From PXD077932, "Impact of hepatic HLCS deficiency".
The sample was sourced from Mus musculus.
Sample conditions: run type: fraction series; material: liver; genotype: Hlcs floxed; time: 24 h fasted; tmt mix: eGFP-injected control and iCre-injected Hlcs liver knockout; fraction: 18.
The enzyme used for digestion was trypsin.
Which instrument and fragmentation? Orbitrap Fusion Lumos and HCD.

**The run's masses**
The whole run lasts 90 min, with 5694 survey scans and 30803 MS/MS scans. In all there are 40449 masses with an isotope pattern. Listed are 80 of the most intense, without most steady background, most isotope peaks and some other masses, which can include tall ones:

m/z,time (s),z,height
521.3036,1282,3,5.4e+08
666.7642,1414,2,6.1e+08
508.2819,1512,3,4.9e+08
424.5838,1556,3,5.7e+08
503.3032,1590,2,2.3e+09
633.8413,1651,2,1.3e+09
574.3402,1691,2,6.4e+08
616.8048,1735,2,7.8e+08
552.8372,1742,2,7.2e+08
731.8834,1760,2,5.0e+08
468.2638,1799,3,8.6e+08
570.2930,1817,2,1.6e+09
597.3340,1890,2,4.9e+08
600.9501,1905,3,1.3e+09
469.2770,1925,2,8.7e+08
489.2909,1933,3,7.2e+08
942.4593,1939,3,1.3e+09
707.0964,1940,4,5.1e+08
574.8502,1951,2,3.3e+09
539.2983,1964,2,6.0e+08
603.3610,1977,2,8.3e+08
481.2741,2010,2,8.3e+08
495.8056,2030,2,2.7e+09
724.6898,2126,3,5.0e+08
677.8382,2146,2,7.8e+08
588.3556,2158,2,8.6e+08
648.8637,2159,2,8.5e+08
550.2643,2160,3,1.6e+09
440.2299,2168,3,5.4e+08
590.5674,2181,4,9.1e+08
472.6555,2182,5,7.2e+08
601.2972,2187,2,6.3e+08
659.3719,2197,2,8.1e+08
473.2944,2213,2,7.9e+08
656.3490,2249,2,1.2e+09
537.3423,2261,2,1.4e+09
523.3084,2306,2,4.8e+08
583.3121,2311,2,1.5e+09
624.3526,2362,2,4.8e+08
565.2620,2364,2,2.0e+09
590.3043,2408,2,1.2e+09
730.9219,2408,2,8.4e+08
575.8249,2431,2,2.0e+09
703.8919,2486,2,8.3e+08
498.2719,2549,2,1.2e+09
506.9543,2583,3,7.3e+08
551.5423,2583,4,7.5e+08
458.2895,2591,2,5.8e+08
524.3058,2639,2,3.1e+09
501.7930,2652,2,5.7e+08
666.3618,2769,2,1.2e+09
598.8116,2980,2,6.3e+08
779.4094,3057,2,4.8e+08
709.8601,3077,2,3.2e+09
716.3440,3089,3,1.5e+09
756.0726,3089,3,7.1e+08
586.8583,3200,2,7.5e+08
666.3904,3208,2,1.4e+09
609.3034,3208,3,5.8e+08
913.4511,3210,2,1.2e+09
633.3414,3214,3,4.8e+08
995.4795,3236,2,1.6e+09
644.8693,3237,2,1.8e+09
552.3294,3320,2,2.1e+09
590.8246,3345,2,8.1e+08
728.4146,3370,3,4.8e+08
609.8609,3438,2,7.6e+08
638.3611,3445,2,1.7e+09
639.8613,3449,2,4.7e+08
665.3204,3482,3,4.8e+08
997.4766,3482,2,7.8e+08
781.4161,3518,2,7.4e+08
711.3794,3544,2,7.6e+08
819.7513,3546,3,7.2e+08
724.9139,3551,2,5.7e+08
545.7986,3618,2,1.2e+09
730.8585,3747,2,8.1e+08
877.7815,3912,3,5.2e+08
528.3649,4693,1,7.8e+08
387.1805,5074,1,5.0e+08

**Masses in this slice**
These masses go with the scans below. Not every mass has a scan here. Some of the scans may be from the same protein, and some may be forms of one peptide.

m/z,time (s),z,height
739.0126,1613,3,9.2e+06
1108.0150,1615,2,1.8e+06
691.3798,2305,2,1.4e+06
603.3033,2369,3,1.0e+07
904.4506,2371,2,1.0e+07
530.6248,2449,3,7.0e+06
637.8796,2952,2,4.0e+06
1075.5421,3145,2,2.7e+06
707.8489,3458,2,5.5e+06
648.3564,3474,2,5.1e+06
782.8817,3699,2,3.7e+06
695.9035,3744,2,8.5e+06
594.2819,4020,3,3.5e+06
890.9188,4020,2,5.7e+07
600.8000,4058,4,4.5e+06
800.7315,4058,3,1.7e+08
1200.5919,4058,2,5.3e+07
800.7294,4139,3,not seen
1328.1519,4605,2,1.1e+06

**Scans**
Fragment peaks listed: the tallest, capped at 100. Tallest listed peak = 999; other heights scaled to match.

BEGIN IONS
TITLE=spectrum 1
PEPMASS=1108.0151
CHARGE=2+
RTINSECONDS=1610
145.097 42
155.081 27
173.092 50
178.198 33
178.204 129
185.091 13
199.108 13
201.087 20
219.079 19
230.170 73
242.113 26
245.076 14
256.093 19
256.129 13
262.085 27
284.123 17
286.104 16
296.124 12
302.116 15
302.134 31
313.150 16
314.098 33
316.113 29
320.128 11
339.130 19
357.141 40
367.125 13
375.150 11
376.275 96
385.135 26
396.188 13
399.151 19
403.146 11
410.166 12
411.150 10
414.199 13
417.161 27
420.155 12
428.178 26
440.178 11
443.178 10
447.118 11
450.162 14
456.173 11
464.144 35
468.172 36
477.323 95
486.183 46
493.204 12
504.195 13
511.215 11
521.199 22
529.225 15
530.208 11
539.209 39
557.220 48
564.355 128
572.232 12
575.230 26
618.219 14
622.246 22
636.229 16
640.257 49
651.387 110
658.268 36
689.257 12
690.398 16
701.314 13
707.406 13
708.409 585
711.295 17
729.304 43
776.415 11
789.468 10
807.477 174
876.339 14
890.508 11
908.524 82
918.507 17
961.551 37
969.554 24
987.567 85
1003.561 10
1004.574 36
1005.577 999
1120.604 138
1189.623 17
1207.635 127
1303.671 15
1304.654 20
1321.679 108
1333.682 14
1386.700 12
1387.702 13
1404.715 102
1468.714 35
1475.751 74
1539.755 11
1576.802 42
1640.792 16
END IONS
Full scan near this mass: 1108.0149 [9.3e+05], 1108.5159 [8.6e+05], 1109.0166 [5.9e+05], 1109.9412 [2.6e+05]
Leading candidate: TAEDSATAM[Oxidation]NSDPTVGSSTK[TMT6plex]
How sure: confident
Next best: none in contention
Protein: RNA-binding protein 47 (Rbm47, Q91WT8)
Peak identities:
376.275 y(1)
477.323 y(2)
564.355 y(3)
651.387 y(4)
708.409 y(5)
807.477 y(6)
908.524 y(7)
1005.577 y(8)
1120.604 y(9)
1207.635 y(10)
1321.679 y(11)
1468.714 y(12)
1539.755 y(13)
1640.792 y(14)
173.092 b(2)
302.134 b(3)
417.161 b(4)
504.195 b(5)
575.230 b(6)
690.398 y(5)-H2O
789.468 y(6)-H2O
890.508 y(7)-H2O
987.567 y(8)-H2O
1189.623 y(10)-H2O
1303.671 y(11)-H2O
1304.654 y(11)-NH3
1404.715 y(12)-CH4SO
1475.751 y(13)-CH4SO
1576.802 y(14)-CH4SO
155.081 b(2)-H2O
284.123 b(3)-H2O
399.151 b(4)-H2O
486.183 b(5)-H2O
557.220 b(6)-H2O
658.268 b(7)-H2O
729.304 b(8)-H2O
876.339 b(9)-H2O
145.097 a(2)
199.108 internal PT
201.087 internal AE
219.079 internal AM[Oxidation]
245.076 internal ED
262.085 internal M[Oxidation]N
302.116 internal TAM[Oxidation]-H2O
316.113 internal AED
320.128 internal TAM[Oxidation]
375.150 internal DSAT
403.146 internal AEDS
420.155 internal AM[Oxidation]NS
464.144 internal M[Oxidation]NSD
230.170 whole tag

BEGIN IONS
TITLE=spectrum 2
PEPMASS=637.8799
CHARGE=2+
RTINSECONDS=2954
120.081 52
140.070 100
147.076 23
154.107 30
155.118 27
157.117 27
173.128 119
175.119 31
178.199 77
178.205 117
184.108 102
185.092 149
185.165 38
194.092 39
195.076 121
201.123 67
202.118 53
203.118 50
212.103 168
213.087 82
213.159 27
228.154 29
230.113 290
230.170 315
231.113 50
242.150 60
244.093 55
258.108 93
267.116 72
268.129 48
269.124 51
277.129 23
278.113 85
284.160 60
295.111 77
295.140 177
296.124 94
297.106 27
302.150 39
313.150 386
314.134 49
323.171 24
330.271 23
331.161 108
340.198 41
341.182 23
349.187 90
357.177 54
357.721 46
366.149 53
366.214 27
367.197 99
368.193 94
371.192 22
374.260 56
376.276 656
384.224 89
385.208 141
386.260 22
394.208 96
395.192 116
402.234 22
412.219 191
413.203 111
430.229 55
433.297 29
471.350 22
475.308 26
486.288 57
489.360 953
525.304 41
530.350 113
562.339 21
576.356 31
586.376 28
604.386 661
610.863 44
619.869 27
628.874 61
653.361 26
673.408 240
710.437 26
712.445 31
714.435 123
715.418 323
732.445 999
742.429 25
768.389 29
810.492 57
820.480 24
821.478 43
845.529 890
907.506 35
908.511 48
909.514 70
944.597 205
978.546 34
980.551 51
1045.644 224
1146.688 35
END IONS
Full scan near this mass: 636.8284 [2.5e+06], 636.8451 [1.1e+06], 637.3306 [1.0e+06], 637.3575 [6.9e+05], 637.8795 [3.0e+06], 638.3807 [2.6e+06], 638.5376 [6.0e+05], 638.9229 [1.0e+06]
Leading candidate: QTTVIQDLK[TMT6plex]
How sure: confident
Next best: none in contention
Protein: Early endosome antigen 1 (Eea1, Q8BL66)
Peak identities:
376.276 y(1)
489.360 y(2)
604.386 y(3)
732.445 y(4)
845.529 y(5)
944.597 y(6)
1045.644 y(7)
1146.688 y(8)
230.113 b(2)
331.161 b(3)
430.229 b(4)
471.350 y(2)-H2O
586.376 y(3)-H2O
714.435 y(4)-H2O
715.418 y(4)-NH3
357.721 y(4)-H2O++
212.103 b(2)-H2O
213.087 b(2)-NH3
313.150 b(3)-H2O
314.134 b(3)-NH3
412.219 b(4)-H2O
413.203 b(4)-NH3
525.304 b(5)-H2O
653.361 b(6)-H2O
768.389 b(7)-H2O
202.118 a(2)
402.234 a(4)
628.874 precursor-H2O++
173.128 internal TV-CO
185.165 internal VI-CO
201.123 internal TV
213.159 internal VI
242.150 internal IQ
244.093 internal QD
357.177 internal IQD
230.170 whole tag

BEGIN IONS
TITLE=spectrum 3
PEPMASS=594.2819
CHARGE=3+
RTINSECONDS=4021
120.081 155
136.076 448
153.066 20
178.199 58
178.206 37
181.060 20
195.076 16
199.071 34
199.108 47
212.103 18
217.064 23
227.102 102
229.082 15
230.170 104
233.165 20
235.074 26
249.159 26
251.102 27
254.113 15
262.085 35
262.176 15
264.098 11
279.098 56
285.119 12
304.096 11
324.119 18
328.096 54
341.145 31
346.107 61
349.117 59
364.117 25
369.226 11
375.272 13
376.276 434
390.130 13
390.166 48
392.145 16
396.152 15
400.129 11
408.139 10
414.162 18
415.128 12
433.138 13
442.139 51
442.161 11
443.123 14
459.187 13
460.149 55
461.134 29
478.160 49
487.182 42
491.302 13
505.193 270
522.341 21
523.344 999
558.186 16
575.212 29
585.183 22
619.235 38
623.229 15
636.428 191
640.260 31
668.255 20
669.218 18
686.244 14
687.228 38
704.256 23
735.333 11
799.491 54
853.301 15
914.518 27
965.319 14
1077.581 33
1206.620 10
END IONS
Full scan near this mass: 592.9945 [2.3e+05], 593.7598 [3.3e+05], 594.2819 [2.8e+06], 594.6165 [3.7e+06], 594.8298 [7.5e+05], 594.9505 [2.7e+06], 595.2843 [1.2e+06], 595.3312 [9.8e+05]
Leading candidate: [Acetyl]-SSM[Oxidation]NPEYDYLFK[TMT6plex]
How sure: confident
Next best: none in contention
Protein: Ras-related protein Rab-1A (Rab1a, P62821)
Peak identities:
376.276 y(1)
523.344 y(2)
262.176 y(2)++
636.428 y(3)
799.491 y(4)
914.518 y(5)
1077.581 y(6)
1206.620 y(7)
364.117 b(3)
478.160 b(4)
575.212 b(5)
704.256 b(6)
199.071 b(2)-H2O
346.107 b(3)-H2O
414.162 b(4)-CH4SO
460.149 b(4)-H2O
461.134 b(4)-NH3
558.186 b(5)-NH3
640.260 b(6)-CH4SO
686.244 b(6)-H2O
687.228 b(6)-NH3
965.319 b(8)-NH3
199.108 internal PE-CO
212.103 internal NP
217.064 internal SM[Oxidation]-H2O
227.102 internal PE
235.074 internal SM[Oxidation]
251.102 internal YD-CO
262.085 internal M[Oxidation]N
279.098 internal YD
341.145 internal NPE
349.117 internal SM[Oxidation]N
390.130 internal EYD-H2O
390.166 internal PEY
408.139 internal EYD
442.161 internal YDY
505.193 internal PEYD
668.255 internal PEYDY
120.081 immonium F
136.076 immonium Y
230.170 whole tag

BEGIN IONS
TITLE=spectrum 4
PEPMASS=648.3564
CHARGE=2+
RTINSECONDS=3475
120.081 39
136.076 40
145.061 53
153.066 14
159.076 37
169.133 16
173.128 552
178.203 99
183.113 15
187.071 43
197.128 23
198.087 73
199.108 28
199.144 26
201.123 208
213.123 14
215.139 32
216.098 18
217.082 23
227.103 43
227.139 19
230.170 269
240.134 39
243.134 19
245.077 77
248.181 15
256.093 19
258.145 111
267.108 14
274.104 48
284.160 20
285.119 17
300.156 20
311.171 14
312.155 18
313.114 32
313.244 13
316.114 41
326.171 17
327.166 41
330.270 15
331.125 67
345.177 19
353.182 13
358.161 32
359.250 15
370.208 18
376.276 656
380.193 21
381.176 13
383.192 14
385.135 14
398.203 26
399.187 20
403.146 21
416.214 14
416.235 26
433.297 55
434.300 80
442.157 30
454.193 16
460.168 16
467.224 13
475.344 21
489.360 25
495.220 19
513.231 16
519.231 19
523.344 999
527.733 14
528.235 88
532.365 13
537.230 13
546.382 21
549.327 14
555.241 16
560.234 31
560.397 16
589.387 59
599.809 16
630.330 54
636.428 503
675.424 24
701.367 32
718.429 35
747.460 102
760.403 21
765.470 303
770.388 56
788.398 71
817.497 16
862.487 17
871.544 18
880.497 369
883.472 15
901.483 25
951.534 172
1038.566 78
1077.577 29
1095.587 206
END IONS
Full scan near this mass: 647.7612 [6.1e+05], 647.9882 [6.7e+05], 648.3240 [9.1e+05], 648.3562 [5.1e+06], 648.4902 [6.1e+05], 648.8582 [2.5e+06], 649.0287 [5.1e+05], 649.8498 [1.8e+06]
Leading candidate: SLGSADELFK[TMT6plex]
How sure: confident
Next best: none in contention
Protein: Early endosome antigen 1 (Eea1, Q8BL66)
Peak identities:
376.276 y(1)
523.344 y(2)
636.428 y(3)
765.470 y(4)
880.497 y(5)
951.534 y(6)
1038.566 y(7)
1095.587 y(8)
201.123 b(2)
258.145 b(3)
345.177 b(4)
416.214 b(5)
359.250 y(1)-NH3
747.460 y(4)-H2O
862.487 y(5)-H2O
1077.577 y(8)-H2O
183.113 b(2)-H2O
240.134 b(3)-H2O
327.166 b(4)-H2O
398.203 b(5)-H2O
513.231 b(6)-H2O
173.128 a(2)
145.061 internal GS
159.076 internal SA
187.071 internal AD
198.087 internal GSA-H2O
215.139 internal EL-CO
216.098 internal GSA
217.082 internal DE-CO
243.134 internal EL
245.077 internal DE
256.093 internal SAD-H2O
274.104 internal SAD
316.114 internal ADE
331.125 internal GSAD
358.161 internal DEL
403.146 internal SADE
120.081 immonium F
230.170 whole tag

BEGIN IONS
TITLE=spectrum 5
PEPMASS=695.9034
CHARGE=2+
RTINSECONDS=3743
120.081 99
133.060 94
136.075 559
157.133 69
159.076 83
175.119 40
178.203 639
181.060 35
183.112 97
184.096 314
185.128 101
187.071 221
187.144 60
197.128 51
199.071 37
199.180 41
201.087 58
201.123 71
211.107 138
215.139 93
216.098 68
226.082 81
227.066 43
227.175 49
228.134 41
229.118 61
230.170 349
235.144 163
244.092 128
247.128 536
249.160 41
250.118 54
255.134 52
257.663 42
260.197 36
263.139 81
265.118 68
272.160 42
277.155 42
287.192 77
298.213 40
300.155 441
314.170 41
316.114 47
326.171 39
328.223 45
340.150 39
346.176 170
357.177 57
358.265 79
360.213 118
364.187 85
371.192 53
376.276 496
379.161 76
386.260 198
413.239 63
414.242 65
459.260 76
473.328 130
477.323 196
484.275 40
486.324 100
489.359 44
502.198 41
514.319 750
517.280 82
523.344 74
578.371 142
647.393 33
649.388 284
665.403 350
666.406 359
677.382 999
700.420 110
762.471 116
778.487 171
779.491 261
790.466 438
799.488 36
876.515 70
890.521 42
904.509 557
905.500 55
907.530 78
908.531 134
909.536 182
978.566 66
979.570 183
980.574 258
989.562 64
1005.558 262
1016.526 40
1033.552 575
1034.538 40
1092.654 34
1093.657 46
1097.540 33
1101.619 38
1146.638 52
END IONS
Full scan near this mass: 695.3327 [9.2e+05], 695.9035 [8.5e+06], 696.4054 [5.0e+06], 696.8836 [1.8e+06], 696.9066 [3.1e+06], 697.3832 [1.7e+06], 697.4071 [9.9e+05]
Leading candidate: DALLAELSTTK[TMT6plex]
How sure: confident
Next best: none in contention
Protein: Early endosome antigen 1 (Eea1, Q8BL66)
Peak identities:
376.276 y(1)
477.323 y(2)
578.371 y(3)
665.403 y(4)
778.487 y(5)
907.530 y(6)
978.566 y(7)
187.071 b(2)
300.155 b(3)
413.239 b(4)
484.275 b(5)
358.265 y(1)-H2O
647.393 y(4)-H2O
159.076 a(2)
272.160 a(3)
230.170 whole tag

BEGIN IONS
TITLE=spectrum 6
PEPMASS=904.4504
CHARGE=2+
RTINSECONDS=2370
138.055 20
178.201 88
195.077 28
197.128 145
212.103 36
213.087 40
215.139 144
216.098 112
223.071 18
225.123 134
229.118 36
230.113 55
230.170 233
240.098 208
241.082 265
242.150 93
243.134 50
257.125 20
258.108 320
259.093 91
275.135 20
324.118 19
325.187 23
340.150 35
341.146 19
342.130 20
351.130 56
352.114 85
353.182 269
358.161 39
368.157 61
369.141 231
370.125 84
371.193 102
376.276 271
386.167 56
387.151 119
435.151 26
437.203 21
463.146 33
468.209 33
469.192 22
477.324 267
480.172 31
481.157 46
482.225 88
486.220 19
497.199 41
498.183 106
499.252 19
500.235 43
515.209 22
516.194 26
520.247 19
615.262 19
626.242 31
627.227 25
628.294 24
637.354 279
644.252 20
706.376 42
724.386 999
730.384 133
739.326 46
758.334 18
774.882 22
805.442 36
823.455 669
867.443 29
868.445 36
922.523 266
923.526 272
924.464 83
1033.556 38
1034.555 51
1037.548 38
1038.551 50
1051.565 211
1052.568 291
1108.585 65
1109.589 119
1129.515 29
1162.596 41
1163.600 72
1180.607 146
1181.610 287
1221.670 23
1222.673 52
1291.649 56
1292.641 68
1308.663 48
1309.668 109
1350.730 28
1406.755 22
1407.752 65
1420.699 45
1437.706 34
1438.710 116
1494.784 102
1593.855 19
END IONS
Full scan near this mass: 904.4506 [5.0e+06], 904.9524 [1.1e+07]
Leading candidate: ELQEQEEVVSC[Carbamidomethyl]TK[TMT6plex]
How sure: confident
Next best: none in contention
Protein: Early endosome antigen 1 (Eea1, Q8BL66)
Peak identities:
376.276 y(1)
477.324 y(2)
637.354 y(3)
724.386 y(4)
823.455 y(5)
922.523 y(6)
1051.565 y(7)
1180.607 y(8)
1308.663 y(9)
1437.706 y(10)
243.134 b(2)
371.193 b(3)
500.235 b(4)
628.294 b(5)
706.376 y(4)-H2O
805.442 y(5)-H2O
1033.556 y(7)-H2O
1162.596 y(8)-H2O
1291.649 y(9)-NH3
225.123 b(2)-H2O
353.182 b(3)-H2O
482.225 b(4)-H2O
739.326 b(6)-H2O
215.139 a(2)
229.118 internal EV
230.113 internal QE-CO
240.098 internal QE-H2O
241.082 internal EE-H2O
242.150 internal LQ
258.108 internal QE
259.093 internal EE
340.150 internal EEV-H2O
358.161 internal EEV
368.157 internal QEQ-H2O
369.141 internal EQE-H2O
386.167 internal QEQ
387.151 internal EQE
486.220 internal QEEV
499.252 internal LQEQ
515.209 internal QEQE
516.194 internal EQEE
230.170 whole tag
923.526 y(6) M+1
1292.641 y(9)-NH3 M+1

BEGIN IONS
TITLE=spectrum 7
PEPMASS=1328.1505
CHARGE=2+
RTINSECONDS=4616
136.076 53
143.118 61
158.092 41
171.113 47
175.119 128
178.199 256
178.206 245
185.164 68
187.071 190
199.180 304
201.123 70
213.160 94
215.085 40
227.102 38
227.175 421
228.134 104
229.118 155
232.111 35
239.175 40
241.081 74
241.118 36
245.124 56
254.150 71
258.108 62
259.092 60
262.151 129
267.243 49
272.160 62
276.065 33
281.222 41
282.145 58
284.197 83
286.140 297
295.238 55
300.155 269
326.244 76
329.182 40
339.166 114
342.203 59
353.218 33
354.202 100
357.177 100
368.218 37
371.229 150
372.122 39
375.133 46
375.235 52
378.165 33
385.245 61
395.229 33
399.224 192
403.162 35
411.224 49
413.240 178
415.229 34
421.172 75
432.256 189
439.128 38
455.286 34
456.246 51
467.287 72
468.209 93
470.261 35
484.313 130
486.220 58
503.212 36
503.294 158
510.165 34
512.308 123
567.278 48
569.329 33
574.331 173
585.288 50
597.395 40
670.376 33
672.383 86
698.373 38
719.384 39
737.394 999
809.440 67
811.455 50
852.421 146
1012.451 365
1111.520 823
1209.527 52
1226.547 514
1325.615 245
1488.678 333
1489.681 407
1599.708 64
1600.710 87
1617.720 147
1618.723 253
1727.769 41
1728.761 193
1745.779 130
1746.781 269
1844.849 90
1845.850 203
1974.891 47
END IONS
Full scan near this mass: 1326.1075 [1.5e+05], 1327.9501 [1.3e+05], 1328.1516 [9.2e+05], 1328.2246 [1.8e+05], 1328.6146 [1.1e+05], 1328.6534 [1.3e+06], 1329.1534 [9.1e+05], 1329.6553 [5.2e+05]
Leading candidate: ILVEGIGEVQEYVDVC[Carbamidomethyl]DYAAGLSR
How sure: confident
Next best: none in contention
Protein: Alpha-aminoadipic semialdehyde dehydrogenase (Aldh7a1, Q9DBF1)
Peak identities:
175.119 y(1)
262.151 y(2)
375.235 y(3)
432.256 y(4)
503.294 y(5)
574.331 y(6)
737.394 y(7)
852.421 y(8)
1012.451 y(9)
1111.520 y(10)
1226.547 y(11)
1325.615 y(12)
1488.678 y(13)
1617.720 y(14)
1745.779 y(15)
1844.849 y(16)
227.175 b(2)
326.244 b(3)
455.286 b(4)
512.308 b(5)
811.455 b(8)
158.092 y(1)-NH3
245.124 y(2)-NH3
415.229 y(4)-NH3
719.384 y(7)-H2O
1209.527 y(11)-NH3
1599.708 y(14)-H2O
1727.769 y(15)-H2O
1728.761 y(15)-NH3
199.180 a(2)
484.313 a(5)
143.118 internal GI-CO
171.113 internal GI
185.164 internal LV-CO
187.071 internal EG
201.123 internal LS
213.160 internal LV
228.134 internal VQ
229.118 internal VE
258.108 internal QE
276.065 internal C[Carbamidomethyl]D
282.145 internal EGI-H2O
286.140 internal VEG
300.155 internal EGI
329.182 internal AGLS
339.166 internal EVQ-H2O
342.203 internal LVE
357.177 internal EVQ
375.133 internal DVC[Carbamidomethyl]
378.165 internal YVD
399.224 internal LVEG
403.162 internal QEY-H2O
421.172 internal QEY
439.128 internal C[Carbamidomethyl]DY
486.220 internal EVQE
510.165 internal C[Carbamidomethyl]DYA
136.076 immonium Y
1489.681 y(13) M+1
1600.710 y(14)-H2O M+1
1618.723 y(14) M+1
1746.781 y(15) M+1

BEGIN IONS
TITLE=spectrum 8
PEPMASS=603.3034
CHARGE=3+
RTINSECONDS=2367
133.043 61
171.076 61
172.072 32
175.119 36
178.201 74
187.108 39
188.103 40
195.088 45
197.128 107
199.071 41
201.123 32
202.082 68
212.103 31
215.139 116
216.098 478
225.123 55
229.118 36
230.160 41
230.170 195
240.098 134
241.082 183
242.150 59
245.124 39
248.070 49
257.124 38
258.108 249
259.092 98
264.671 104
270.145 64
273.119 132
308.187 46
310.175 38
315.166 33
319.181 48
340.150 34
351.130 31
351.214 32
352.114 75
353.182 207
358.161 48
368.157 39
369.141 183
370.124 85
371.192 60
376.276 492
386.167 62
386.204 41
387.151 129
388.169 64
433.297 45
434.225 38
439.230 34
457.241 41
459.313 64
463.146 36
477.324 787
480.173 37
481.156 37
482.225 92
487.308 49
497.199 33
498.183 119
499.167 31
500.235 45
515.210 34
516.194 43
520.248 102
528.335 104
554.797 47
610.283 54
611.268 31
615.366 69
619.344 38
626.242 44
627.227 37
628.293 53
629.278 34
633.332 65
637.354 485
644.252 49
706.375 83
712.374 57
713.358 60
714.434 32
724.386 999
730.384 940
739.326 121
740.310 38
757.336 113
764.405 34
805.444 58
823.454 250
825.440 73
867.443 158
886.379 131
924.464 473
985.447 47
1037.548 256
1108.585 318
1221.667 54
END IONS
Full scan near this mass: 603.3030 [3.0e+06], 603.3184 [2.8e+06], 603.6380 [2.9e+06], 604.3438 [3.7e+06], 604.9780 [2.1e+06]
Same neutral mass as scan 6, in a different charge state and at about the same time. The peaks in common include that scan's b(3), b(4), b(5), y(1), y(2), y(3), y(4) and y(5).
Leading candidate: ELQEQEEVVSC[Carbamidomethyl]TK[TMT6plex]
How sure: likely
Next best: EQLEQEEVVSC[Carbamidomethyl]TK[TMT6plex] [unlikely]
These differ by one swap of neighbours.
Protein: Early endosome antigen 1 (Eea1, Q8BL66), if the peptide is right
Peak identities under the best match:
376.276 y(1)
477.324 y(2)
637.354 y(3)
319.181 y(3)++
724.386 y(4)
823.454 y(5)
371.192 b(3)
500.235 b(4)
628.293 b(5)
757.336 b(6)
886.379 b(7)
985.447 b(8)
459.313 y(2)-H2O
230.160 y(2)-H2O++
619.344 y(3)-H2O
310.175 y(3)-H2O++
706.375 y(4)-H2O
805.444 y(5)-H2O
225.123 b(2)-H2O
353.182 b(3)-H2O
482.225 b(4)-H2O
610.283 b(5)-H2O
611.268 b(5)-NH3
739.326 b(6)-H2O
740.310 b(6)-NH3
215.139 a(2)
340.150 internal EEV-H2O
358.161 internal EEV
368.157 internal QEQ-H2O
369.141 internal EQE-H2O
386.167 internal QEQ
387.151 internal EQE
515.210 internal QEQE
516.194 internal EQEE
133.043 immonium C(cam)
230.170 whole tag

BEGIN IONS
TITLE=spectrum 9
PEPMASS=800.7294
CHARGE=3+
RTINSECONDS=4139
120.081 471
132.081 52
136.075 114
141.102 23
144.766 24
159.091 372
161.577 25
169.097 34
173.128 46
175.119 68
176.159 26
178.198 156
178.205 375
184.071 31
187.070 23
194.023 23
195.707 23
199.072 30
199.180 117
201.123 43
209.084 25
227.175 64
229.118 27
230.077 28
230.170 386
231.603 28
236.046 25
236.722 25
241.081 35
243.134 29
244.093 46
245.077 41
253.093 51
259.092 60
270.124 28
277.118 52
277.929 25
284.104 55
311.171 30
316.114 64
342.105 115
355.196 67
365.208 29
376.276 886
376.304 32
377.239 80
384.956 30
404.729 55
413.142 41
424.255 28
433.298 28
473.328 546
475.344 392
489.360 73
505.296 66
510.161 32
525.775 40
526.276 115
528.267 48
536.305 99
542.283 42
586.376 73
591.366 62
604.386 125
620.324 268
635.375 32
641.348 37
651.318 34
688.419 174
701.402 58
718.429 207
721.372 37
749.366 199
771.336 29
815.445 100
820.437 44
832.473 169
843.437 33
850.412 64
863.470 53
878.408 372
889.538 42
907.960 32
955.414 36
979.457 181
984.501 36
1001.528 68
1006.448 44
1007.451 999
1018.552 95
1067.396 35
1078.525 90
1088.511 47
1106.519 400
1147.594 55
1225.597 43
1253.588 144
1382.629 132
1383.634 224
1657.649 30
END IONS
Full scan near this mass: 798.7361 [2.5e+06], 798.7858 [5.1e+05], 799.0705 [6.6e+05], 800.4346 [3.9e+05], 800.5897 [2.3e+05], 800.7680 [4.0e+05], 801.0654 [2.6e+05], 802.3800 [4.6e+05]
Leading candidate: [TMT6plex]-FQDEEEVFEWNNEVK[TMT6plex]
How sure: confident
Next best: none in contention
Protein: Alpha-aminoadipic semialdehyde dehydrogenase (Aldh7a1, Q9DBF1)
Peak identities:
376.276 y(1)
475.344 y(2)
604.386 y(3)
718.429 y(4)
832.473 y(5)
1018.552 y(6)
1147.594 y(7)
377.239 b(1)
505.296 b(2)
620.324 b(3)
749.366 b(4)
878.408 b(5)
1007.451 b(6)
1106.519 b(7)
1253.588 b(8)
1382.629 b(9)
586.376 y(3)-H2O
701.402 y(4)-NH3
815.445 y(5)-NH3
1001.528 y(6)-NH3
1088.511 b(7)-H2O
721.372 a(4)
850.412 a(5)
979.457 a(6)
1078.525 a(7)
1225.597 a(8)
201.123 internal EV-CO
229.118 internal EV
241.081 internal EE-H2O
244.093 internal QD
245.077 internal DE
259.092 internal EE
277.118 internal FE
120.081 immonium F
159.091 immonium W
230.170 whole tag

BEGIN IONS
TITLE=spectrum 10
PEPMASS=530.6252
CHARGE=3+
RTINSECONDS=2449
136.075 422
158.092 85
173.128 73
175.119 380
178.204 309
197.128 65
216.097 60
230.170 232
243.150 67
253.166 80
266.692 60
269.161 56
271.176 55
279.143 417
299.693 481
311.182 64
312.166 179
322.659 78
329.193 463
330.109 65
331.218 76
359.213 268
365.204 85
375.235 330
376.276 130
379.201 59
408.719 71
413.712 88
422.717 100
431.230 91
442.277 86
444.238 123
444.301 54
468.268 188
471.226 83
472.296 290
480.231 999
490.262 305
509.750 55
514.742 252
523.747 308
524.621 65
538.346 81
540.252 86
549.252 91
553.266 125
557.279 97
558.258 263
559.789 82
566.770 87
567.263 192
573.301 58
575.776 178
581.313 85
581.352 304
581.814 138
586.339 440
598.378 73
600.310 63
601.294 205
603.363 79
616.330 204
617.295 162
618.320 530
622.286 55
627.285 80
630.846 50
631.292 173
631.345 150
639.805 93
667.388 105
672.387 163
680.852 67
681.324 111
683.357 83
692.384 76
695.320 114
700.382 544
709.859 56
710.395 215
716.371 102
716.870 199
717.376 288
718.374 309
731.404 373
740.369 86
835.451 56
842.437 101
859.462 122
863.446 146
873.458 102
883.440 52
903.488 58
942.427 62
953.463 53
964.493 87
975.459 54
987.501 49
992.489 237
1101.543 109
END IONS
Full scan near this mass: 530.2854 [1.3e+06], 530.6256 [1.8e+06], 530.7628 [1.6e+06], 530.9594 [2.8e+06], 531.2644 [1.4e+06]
Leading candidate: [TMT6plex]-ELNNYEIRPGR
How sure: confident
Next best: none in contention
Protein: RNA-binding protein 47 (Rbm47, Q91WT8)
Peak identities:
175.119 y(1)
329.193 y(3)
243.150 y(4)++
598.378 y(5)
299.693 y(5)++
559.789 y(9)++
616.330 y(10)++
359.213 b(1)
472.296 b(2)
586.339 b(3)
700.382 b(4)
863.446 b(5)
992.489 b(6)
631.345 b(8)++
158.092 y(1)-NH3
311.182 y(3)-H2O
312.166 y(3)-NH3
468.268 y(4)-NH3
581.352 y(5)-NH3
710.395 y(6)-NH3
873.458 y(7)-NH3
987.501 y(8)-NH3
1101.543 y(9)-NH3
683.357 b(4)-NH3
975.459 b(6)-NH3
331.218 a(1)
444.301 a(2)
672.387 a(4)
835.451 a(5)
964.493 a(6)
524.621 precursor-H2O+++
136.075 immonium Y
230.170 whole tag

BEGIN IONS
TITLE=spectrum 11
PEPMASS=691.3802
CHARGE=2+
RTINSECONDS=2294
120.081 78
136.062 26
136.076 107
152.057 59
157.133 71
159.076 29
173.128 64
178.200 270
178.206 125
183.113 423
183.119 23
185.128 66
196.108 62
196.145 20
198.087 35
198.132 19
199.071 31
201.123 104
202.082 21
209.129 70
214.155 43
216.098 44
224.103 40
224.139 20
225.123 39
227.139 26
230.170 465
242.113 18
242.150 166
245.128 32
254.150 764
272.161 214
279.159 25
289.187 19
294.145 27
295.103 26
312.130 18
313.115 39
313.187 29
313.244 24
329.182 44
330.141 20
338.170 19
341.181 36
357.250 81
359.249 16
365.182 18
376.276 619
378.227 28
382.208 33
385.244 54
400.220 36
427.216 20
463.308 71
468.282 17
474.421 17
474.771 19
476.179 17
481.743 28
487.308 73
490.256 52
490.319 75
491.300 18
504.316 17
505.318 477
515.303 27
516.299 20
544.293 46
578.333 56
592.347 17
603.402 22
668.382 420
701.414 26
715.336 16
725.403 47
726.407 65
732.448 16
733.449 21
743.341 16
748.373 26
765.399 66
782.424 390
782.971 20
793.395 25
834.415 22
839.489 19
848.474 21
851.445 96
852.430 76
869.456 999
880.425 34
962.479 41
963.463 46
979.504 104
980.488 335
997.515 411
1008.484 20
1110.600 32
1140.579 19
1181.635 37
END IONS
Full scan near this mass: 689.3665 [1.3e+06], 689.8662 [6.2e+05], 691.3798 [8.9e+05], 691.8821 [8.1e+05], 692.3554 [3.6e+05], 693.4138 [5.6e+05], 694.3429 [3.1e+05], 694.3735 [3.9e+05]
Leading candidate: LSALQSNYEK[TMT6plex]
How sure: confident
Next best: none in contention
Protein: Early endosome antigen 1 (Eea1, Q8BL66)
Peak identities:
376.276 y(1)
505.318 y(2)
668.382 y(3)
782.424 y(4)
869.456 y(5)
997.515 y(6)
1110.600 y(7)
1181.635 y(8)
201.123 b(2)
272.161 b(3)
385.244 b(4)
359.249 y(1)-NH3
487.308 y(2)-H2O
765.399 y(4)-NH3
851.445 y(5)-H2O
852.430 y(5)-NH3
979.504 y(6)-H2O
980.488 y(6)-NH3
490.256 y(6)-H2O++
183.113 b(2)-H2O
254.150 b(3)-H2O
173.128 a(2)
357.250 a(4)
157.133 internal AL-CO
159.076 internal SA
185.128 internal AL
198.087 internal QS-H2O
202.082 internal SN
214.155 internal LQ-CO
216.098 internal QS
242.150 internal LQ
312.130 internal QSN-H2O
313.187 internal ALQ
329.182 internal LQS
330.141 internal QSN
400.220 internal SALQ
136.076 immonium Y
230.170 whole tag

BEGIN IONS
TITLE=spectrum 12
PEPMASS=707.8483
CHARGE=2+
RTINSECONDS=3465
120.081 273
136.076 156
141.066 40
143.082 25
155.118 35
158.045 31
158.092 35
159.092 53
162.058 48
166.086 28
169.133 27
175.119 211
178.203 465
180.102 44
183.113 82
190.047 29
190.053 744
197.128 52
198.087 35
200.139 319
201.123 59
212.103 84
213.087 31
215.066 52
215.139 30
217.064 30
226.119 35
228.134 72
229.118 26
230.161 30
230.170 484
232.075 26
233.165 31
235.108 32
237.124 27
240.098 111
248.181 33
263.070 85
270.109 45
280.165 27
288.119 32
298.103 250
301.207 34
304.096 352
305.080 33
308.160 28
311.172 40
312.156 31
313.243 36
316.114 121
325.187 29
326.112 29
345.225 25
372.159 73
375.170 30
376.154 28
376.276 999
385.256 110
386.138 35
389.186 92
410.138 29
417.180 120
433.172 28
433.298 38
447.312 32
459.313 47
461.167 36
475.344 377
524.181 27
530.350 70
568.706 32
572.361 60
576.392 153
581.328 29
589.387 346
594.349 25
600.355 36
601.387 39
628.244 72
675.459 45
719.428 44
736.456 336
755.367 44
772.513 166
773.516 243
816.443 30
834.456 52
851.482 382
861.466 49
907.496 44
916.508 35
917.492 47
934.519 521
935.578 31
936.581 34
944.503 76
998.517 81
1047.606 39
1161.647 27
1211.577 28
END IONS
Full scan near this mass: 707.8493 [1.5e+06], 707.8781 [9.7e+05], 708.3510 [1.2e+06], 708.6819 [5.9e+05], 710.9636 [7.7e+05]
Leading candidate: [Acetyl]-M[Oxidation]NIM[Oxidation]DFNVK[TMT6plex]
How sure: confident
Next best: none in contention
Protein: Endophilin-B1 (Sh3glb1, Q9JK48)
Peak identities:
376.276 y(1)
475.344 y(2)
589.387 y(3)
736.456 y(4)
851.482 y(5)
998.517 y(6)
190.053 b(1)
304.096 b(2)
417.180 b(3)
572.361 y(3)-NH3
719.428 y(4)-NH3
834.456 y(5)-NH3
934.519 y(6)-CH4SO
1047.606 y(7)-CH4SO
1161.647 y(8)-CH4SO
240.098 b(2)-CH4SO
162.058 a(1)
389.186 a(3)
200.139 internal NI-CO
228.134 internal NI
263.070 internal M[Oxidation]D
375.170 internal NIM[Oxidation]
376.154 internal IM[Oxidation]D
410.138 internal M[Oxidation]DF
524.181 internal M[Oxidation]DFN
120.081 immonium F
230.170 whole tag

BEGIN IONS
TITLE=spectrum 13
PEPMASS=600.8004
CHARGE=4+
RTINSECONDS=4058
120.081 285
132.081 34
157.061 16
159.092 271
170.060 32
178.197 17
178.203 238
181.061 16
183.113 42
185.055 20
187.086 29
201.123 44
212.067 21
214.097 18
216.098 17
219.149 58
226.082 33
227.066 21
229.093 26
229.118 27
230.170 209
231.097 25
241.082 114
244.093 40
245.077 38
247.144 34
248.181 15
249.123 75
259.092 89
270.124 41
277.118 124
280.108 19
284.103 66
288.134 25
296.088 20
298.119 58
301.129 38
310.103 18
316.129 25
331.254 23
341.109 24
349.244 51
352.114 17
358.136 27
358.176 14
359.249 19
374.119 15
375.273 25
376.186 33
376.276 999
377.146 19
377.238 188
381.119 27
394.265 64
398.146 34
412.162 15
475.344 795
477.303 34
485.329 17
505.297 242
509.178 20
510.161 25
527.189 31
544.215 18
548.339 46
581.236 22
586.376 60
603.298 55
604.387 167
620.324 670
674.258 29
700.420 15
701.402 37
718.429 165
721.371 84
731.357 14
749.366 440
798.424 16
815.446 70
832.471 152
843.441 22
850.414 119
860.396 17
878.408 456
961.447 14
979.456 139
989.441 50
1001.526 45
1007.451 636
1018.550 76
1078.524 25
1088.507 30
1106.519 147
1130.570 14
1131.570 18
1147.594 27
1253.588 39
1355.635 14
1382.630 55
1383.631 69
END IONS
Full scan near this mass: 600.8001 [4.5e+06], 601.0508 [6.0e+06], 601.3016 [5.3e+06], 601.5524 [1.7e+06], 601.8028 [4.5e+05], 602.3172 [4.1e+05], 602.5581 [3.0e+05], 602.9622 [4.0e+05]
The same neutral mass as scan 9, at another charge. The peaks in common include that scan's b(9), y(1), y(2), y(3), y(4), y(5), y(6) and y(7).
Leading candidate: [TMT6plex]-FQDEEEVFEWNNEVK[TMT6plex]
How sure: confident
Next best: none in contention
Protein: Alpha-aminoadipic semialdehyde dehydrogenase (Aldh7a1, Q9DBF1)
Peak identities:
376.276 y(1)
475.344 y(2)
604.387 y(3)
718.429 y(4)
832.471 y(5)
1018.550 y(6)
1147.594 y(7)
377.238 b(1)
505.297 b(2)
620.324 b(3)
749.366 b(4)
878.408 b(5)
1007.451 b(6)
1106.519 b(7)
1253.588 b(8)
1382.630 b(9)
359.249 y(1)-NH3
586.376 y(3)-H2O
700.420 y(4)-H2O
701.402 y(4)-NH3
815.446 y(5)-NH3
1001.526 y(6)-NH3
1130.570 y(7)-NH3
603.298 b(3)-NH3
731.357 b(4)-H2O
860.396 b(5)-H2O
989.441 b(6)-H2O
1088.507 b(7)-H2O
349.244 a(1)
477.303 a(2)
721.371 a(4)
850.414 a(5)
979.456 a(6)
1078.524 a(7)
201.123 internal EV-CO
216.098 internal QD-CO
219.149 internal VF-CO
227.066 internal DE-H2O
229.093 internal NN
229.118 internal EV
231.097 internal EE-CO
241.082 internal EE-H2O
244.093 internal QD
245.077 internal DE
247.144 internal VF
249.123 internal FE-CO
259.092 internal EE
277.118 internal FE
288.134 internal EW-CO
298.119 internal EW-H2O
301.129 internal WN
316.129 internal EW
358.136 internal NNE
358.176 internal EVF-H2O
374.119 internal DEE
376.186 internal EVF
544.215 internal EWNN
120.081 immonium F
159.092 immonium W
230.170 whole tag
1131.570 y(7)-NH3 M+1
1383.631 b(9) M+1

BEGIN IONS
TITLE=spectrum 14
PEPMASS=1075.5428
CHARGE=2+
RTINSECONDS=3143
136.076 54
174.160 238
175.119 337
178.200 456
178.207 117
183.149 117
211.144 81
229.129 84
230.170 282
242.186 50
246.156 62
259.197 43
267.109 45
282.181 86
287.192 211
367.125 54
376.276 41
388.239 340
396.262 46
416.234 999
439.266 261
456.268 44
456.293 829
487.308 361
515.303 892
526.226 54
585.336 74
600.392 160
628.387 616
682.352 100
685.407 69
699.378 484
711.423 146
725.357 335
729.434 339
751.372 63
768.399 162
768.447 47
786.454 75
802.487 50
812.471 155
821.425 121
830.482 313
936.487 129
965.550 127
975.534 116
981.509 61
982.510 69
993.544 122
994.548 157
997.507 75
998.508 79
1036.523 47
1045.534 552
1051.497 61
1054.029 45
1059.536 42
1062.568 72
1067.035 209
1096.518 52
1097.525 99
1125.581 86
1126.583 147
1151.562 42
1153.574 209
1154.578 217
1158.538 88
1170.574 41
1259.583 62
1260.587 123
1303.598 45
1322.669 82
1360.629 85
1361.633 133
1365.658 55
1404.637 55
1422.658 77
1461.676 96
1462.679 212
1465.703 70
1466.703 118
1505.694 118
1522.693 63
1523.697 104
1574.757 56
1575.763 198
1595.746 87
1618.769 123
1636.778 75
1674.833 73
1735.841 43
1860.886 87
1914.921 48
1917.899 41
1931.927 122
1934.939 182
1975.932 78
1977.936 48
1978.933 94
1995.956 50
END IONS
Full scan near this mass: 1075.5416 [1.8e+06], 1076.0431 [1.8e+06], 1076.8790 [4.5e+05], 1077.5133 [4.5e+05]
Leading candidate: [TMT6plex]-GEVITTYC[Carbamidomethyl]P[Oxidation]ANNEPIAR
How sure: likely
Next best: none in contention
Protein: Alpha-aminoadipic semialdehyde dehydrogenase (Aldh7a1, Q9DBF1), if the peptide is right
Peak identities:
175.119 y(1)
246.156 y(2)
456.293 y(4)
585.336 y(5)
699.378 y(6)
997.507 y(9)
1522.693 y(13)
287.192 b(1)
416.234 b(2)
515.303 b(3)
628.387 b(4)
729.434 b(5)
830.482 b(6)
993.544 b(7)
1153.574 b(8)
229.129 y(2)-NH3
439.266 y(4)-NH3
682.352 y(6)-NH3
711.423 b(5)-H2O
812.471 b(6)-H2O
975.534 b(7)-H2O
259.197 a(1)
388.239 a(2)
487.308 a(3)
600.392 a(4)
802.487 a(6)
965.550 a(7)
1125.581 a(8)
1067.035 precursor-NH3++
183.149 internal PI-CO
211.144 internal PI
282.181 internal PIA
136.076 immonium Y
230.170 whole tag
998.508 y(9) M+1
1154.578 b(8) M+1
1523.697 y(13) M+1

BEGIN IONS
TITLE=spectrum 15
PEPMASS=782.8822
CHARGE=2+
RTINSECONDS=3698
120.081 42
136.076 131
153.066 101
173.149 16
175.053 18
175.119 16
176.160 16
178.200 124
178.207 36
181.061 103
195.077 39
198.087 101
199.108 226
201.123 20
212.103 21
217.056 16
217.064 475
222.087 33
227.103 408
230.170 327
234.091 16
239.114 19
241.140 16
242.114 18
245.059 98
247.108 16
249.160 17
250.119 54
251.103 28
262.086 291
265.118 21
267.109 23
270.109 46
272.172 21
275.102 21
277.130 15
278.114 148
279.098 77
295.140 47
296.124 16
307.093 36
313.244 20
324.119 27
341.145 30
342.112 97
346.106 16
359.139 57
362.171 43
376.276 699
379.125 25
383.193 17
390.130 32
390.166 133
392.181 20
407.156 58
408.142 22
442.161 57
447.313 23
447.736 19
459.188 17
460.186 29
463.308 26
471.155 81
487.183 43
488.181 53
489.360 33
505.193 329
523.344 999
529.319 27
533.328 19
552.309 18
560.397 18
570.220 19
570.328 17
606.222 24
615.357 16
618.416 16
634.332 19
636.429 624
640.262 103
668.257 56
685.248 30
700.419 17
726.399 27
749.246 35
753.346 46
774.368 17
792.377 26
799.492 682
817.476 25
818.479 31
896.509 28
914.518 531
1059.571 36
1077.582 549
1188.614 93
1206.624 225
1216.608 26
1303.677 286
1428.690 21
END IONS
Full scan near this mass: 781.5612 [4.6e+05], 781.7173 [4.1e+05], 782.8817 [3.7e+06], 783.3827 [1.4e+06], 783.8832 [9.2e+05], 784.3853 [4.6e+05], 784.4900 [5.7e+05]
Relative to scan 3, the neutral mass is about 216.07 Da lighter. Shared peaks include that scan's y(1), y(2), y(3), y(4), y(5), y(6) and y(7). Shifted by that mass: that scan's b(4) to 262.086 (b(2) here), b(5) to 359.139 (b(3) here), b(6) to 488.181 (b(4) here).
Leading candidate: M[Oxidation]NPEYDYLFK[TMT6plex]
How sure: confident
Next best: none in contention
Protein: Ras-related protein Rab-1A (Rab1a, P62821) (or a close relative)
Peak identities:
376.276 y(1)
523.344 y(2)
636.429 y(3)
799.492 y(4)
914.518 y(5)
1077.582 y(6)
1206.624 y(7)
1303.677 y(8)
262.086 b(2)
359.139 b(3)
488.181 b(4)
618.416 y(3)-H2O
896.509 y(5)-H2O
1059.571 y(6)-H2O
1188.614 y(7)-H2O
198.087 b(2)-CH4SO
245.059 b(2)-NH3
295.140 b(3)-CH4SO
342.112 b(3)-NH3
471.155 b(4)-NH3
749.246 b(6)-NH3
234.091 a(2)
460.186 a(4)
774.368 precursor-NH3++
199.108 internal PE-CO
212.103 internal NP
227.103 internal PE
251.103 internal YD-CO
279.098 internal YD
341.145 internal NPE
390.130 internal EYD-H2O
390.166 internal PEY
392.181 internal DYL
408.142 internal EYD
442.161 internal YDY
505.193 internal PEYD
668.257 internal PEYDY
120.081 immonium F
136.076 immonium Y
230.170 whole tag

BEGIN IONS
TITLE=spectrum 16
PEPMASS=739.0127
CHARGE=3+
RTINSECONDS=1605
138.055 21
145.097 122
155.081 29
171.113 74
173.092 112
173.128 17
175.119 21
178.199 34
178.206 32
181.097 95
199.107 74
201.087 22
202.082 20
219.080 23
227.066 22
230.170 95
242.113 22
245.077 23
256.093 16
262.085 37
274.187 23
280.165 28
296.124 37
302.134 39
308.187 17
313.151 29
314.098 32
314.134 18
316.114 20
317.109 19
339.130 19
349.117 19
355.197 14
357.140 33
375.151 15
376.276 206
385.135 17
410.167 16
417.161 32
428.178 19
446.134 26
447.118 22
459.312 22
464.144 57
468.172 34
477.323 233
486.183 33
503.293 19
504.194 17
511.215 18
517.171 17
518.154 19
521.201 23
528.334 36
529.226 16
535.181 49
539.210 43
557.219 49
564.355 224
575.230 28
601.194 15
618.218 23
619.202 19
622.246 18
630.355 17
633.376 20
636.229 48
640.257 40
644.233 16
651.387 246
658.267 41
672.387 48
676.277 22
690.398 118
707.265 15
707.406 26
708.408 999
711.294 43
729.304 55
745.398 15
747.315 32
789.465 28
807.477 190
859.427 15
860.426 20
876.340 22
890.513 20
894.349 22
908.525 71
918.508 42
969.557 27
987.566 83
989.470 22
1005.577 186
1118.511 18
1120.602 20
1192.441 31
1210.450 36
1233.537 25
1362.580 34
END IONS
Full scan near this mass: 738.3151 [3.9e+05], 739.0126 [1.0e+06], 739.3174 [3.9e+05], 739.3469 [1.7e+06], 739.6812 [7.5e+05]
The same neutral mass as scan 1, at another charge and at about the same time. The peaks in common include that scan's y(2), y(3), y(4), y(5), y(6), y(7), y(8) and y(9).
Leading candidate: TAEDSATAM[Oxidation]NSDPTVGSSTK[TMT6plex]
How sure: confident
Next best: none in contention
Protein: RNA-binding protein 47 (Rbm47, Q91WT8)
Peak identities:
376.276 y(1)
477.323 y(2)
564.355 y(3)
651.387 y(4)
708.408 y(5)
807.477 y(6)
908.525 y(7)
1005.577 y(8)
503.293 y(8)++
1120.602 y(9)
173.092 b(2)
302.134 b(3)
417.161 b(4)
504.194 b(5)
575.230 b(6)
676.277 b(7)
747.315 b(8)
894.349 b(9)
1210.450 b(12)
459.312 y(2)-H2O
633.376 y(4)-H2O
690.398 y(5)-H2O
789.465 y(6)-H2O
890.513 y(7)-H2O
987.566 y(8)-H2O
155.081 b(2)-H2O
486.183 b(5)-H2O
557.219 b(6)-H2O
658.267 b(7)-H2O
729.304 b(8)-H2O
876.340 b(9)-H2O
1192.441 b(12)-H2O
145.097 a(2)
171.113 internal PT-CO
181.097 internal PT-H2O
199.107 internal PT
201.087 internal AE
202.082 internal NS
219.080 internal AM[Oxidation]
227.066 internal ED-H2O
245.077 internal ED
262.085 internal M[Oxidation]N
296.124 internal DPT-H2O
314.134 internal DPT
316.114 internal AED
317.109 internal NSD
349.117 internal M[Oxidation]NS
355.197 internal PTVG
375.151 internal DSAT
464.144 internal M[Oxidation]NSD
230.170 whole tag

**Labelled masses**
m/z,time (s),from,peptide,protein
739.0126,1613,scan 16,TAEDSATAM[Oxidation]NSDPTVGSSTK[TMT6plex],Rbm47
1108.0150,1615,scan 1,TAEDSATAM[Oxidation]NSDPTVGSSTK[TMT6plex],Rbm47
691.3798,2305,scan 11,LSALQSNYEK[TMT6plex],Eea1
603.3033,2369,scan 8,ELQEQEEVVSC[Carbamidomethyl]TK[TMT6plex] (uncertain),"Eea1, if the peptide is right"
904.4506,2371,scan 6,ELQEQEEVVSC[Carbamidomethyl]TK[TMT6plex],Eea1
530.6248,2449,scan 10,[TMT6plex]-ELNNYEIRPGR,Rbm47
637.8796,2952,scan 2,QTTVIQDLK[TMT6plex],Eea1
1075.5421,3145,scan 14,[TMT6plex]-GEVITTYC[Carbamidomethyl]P[Oxidation]ANNEPIAR (uncertain),"Aldh7a1, if the peptide is right"
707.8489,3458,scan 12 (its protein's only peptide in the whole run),[Acetyl]-M[Oxidation]NIM[Oxidation]DFNVK[TMT6plex],Sh3glb1 (rests on one peptide)
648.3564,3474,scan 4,SLGSADELFK[TMT6plex],Eea1
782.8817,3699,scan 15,M[Oxidation]NPEYDYLFK[TMT6plex],Rab1a (or a close relative)
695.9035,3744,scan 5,DALLAELSTTK[TMT6plex],Eea1
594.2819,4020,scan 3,[Acetyl]-SSM[Oxidation]NPEYDYLFK[TMT6plex],Rab1a
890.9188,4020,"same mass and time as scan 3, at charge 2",[Acetyl]-SSM[Oxidation]NPEYDYLFK[TMT6plex],Rab1a
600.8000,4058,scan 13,[TMT6plex]-FQDEEEVFEWNNEVK[TMT6plex],Aldh7a1
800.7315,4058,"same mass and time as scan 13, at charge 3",[TMT6plex]-FQDEEEVFEWNNEVK[TMT6plex],Aldh7a1
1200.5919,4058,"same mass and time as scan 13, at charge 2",[TMT6plex]-FQDEEEVFEWNNEVK[TMT6plex],Aldh7a1
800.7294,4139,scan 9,[TMT6plex]-FQDEEEVFEWNNEVK[TMT6plex],Aldh7a1
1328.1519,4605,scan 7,ILVEGIGEVQEYVDVC[Carbamidomethyl]DYAAGLSR,Aldh7a1

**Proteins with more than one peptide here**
- Scans 1, 10 and 16: 2 peptides of RNA-binding protein 47 (Rbm47, Q91WT8). These scans cover residues 2-21 and 130-140 of its 590 residues.
- Scans 2, 4, 5, 6 and 11: 5 peptides of Early endosome antigen 1 (Eea1, Q8BL66). These scans cover residues 49-58, 203-211, 773-785, 849-859 and 1014-1023 of its 1411 residues. Scan 8 may belong here too.
- Scans 3 and 15: 2 peptides of Ras-related protein Rab-1A (Rab1a, P62821). These scans cover residues 2-13 of its 205 residues. 1 of the peptides could also come from a close relative.
- Scans 7, 9 and 13: 2 peptides of Alpha-aminoadipic semialdehyde dehydrogenase (Aldh7a1, Q9DBF1). These scans cover residues 139-162 and 438-452 of its 539 residues. Scan 14 may belong here too.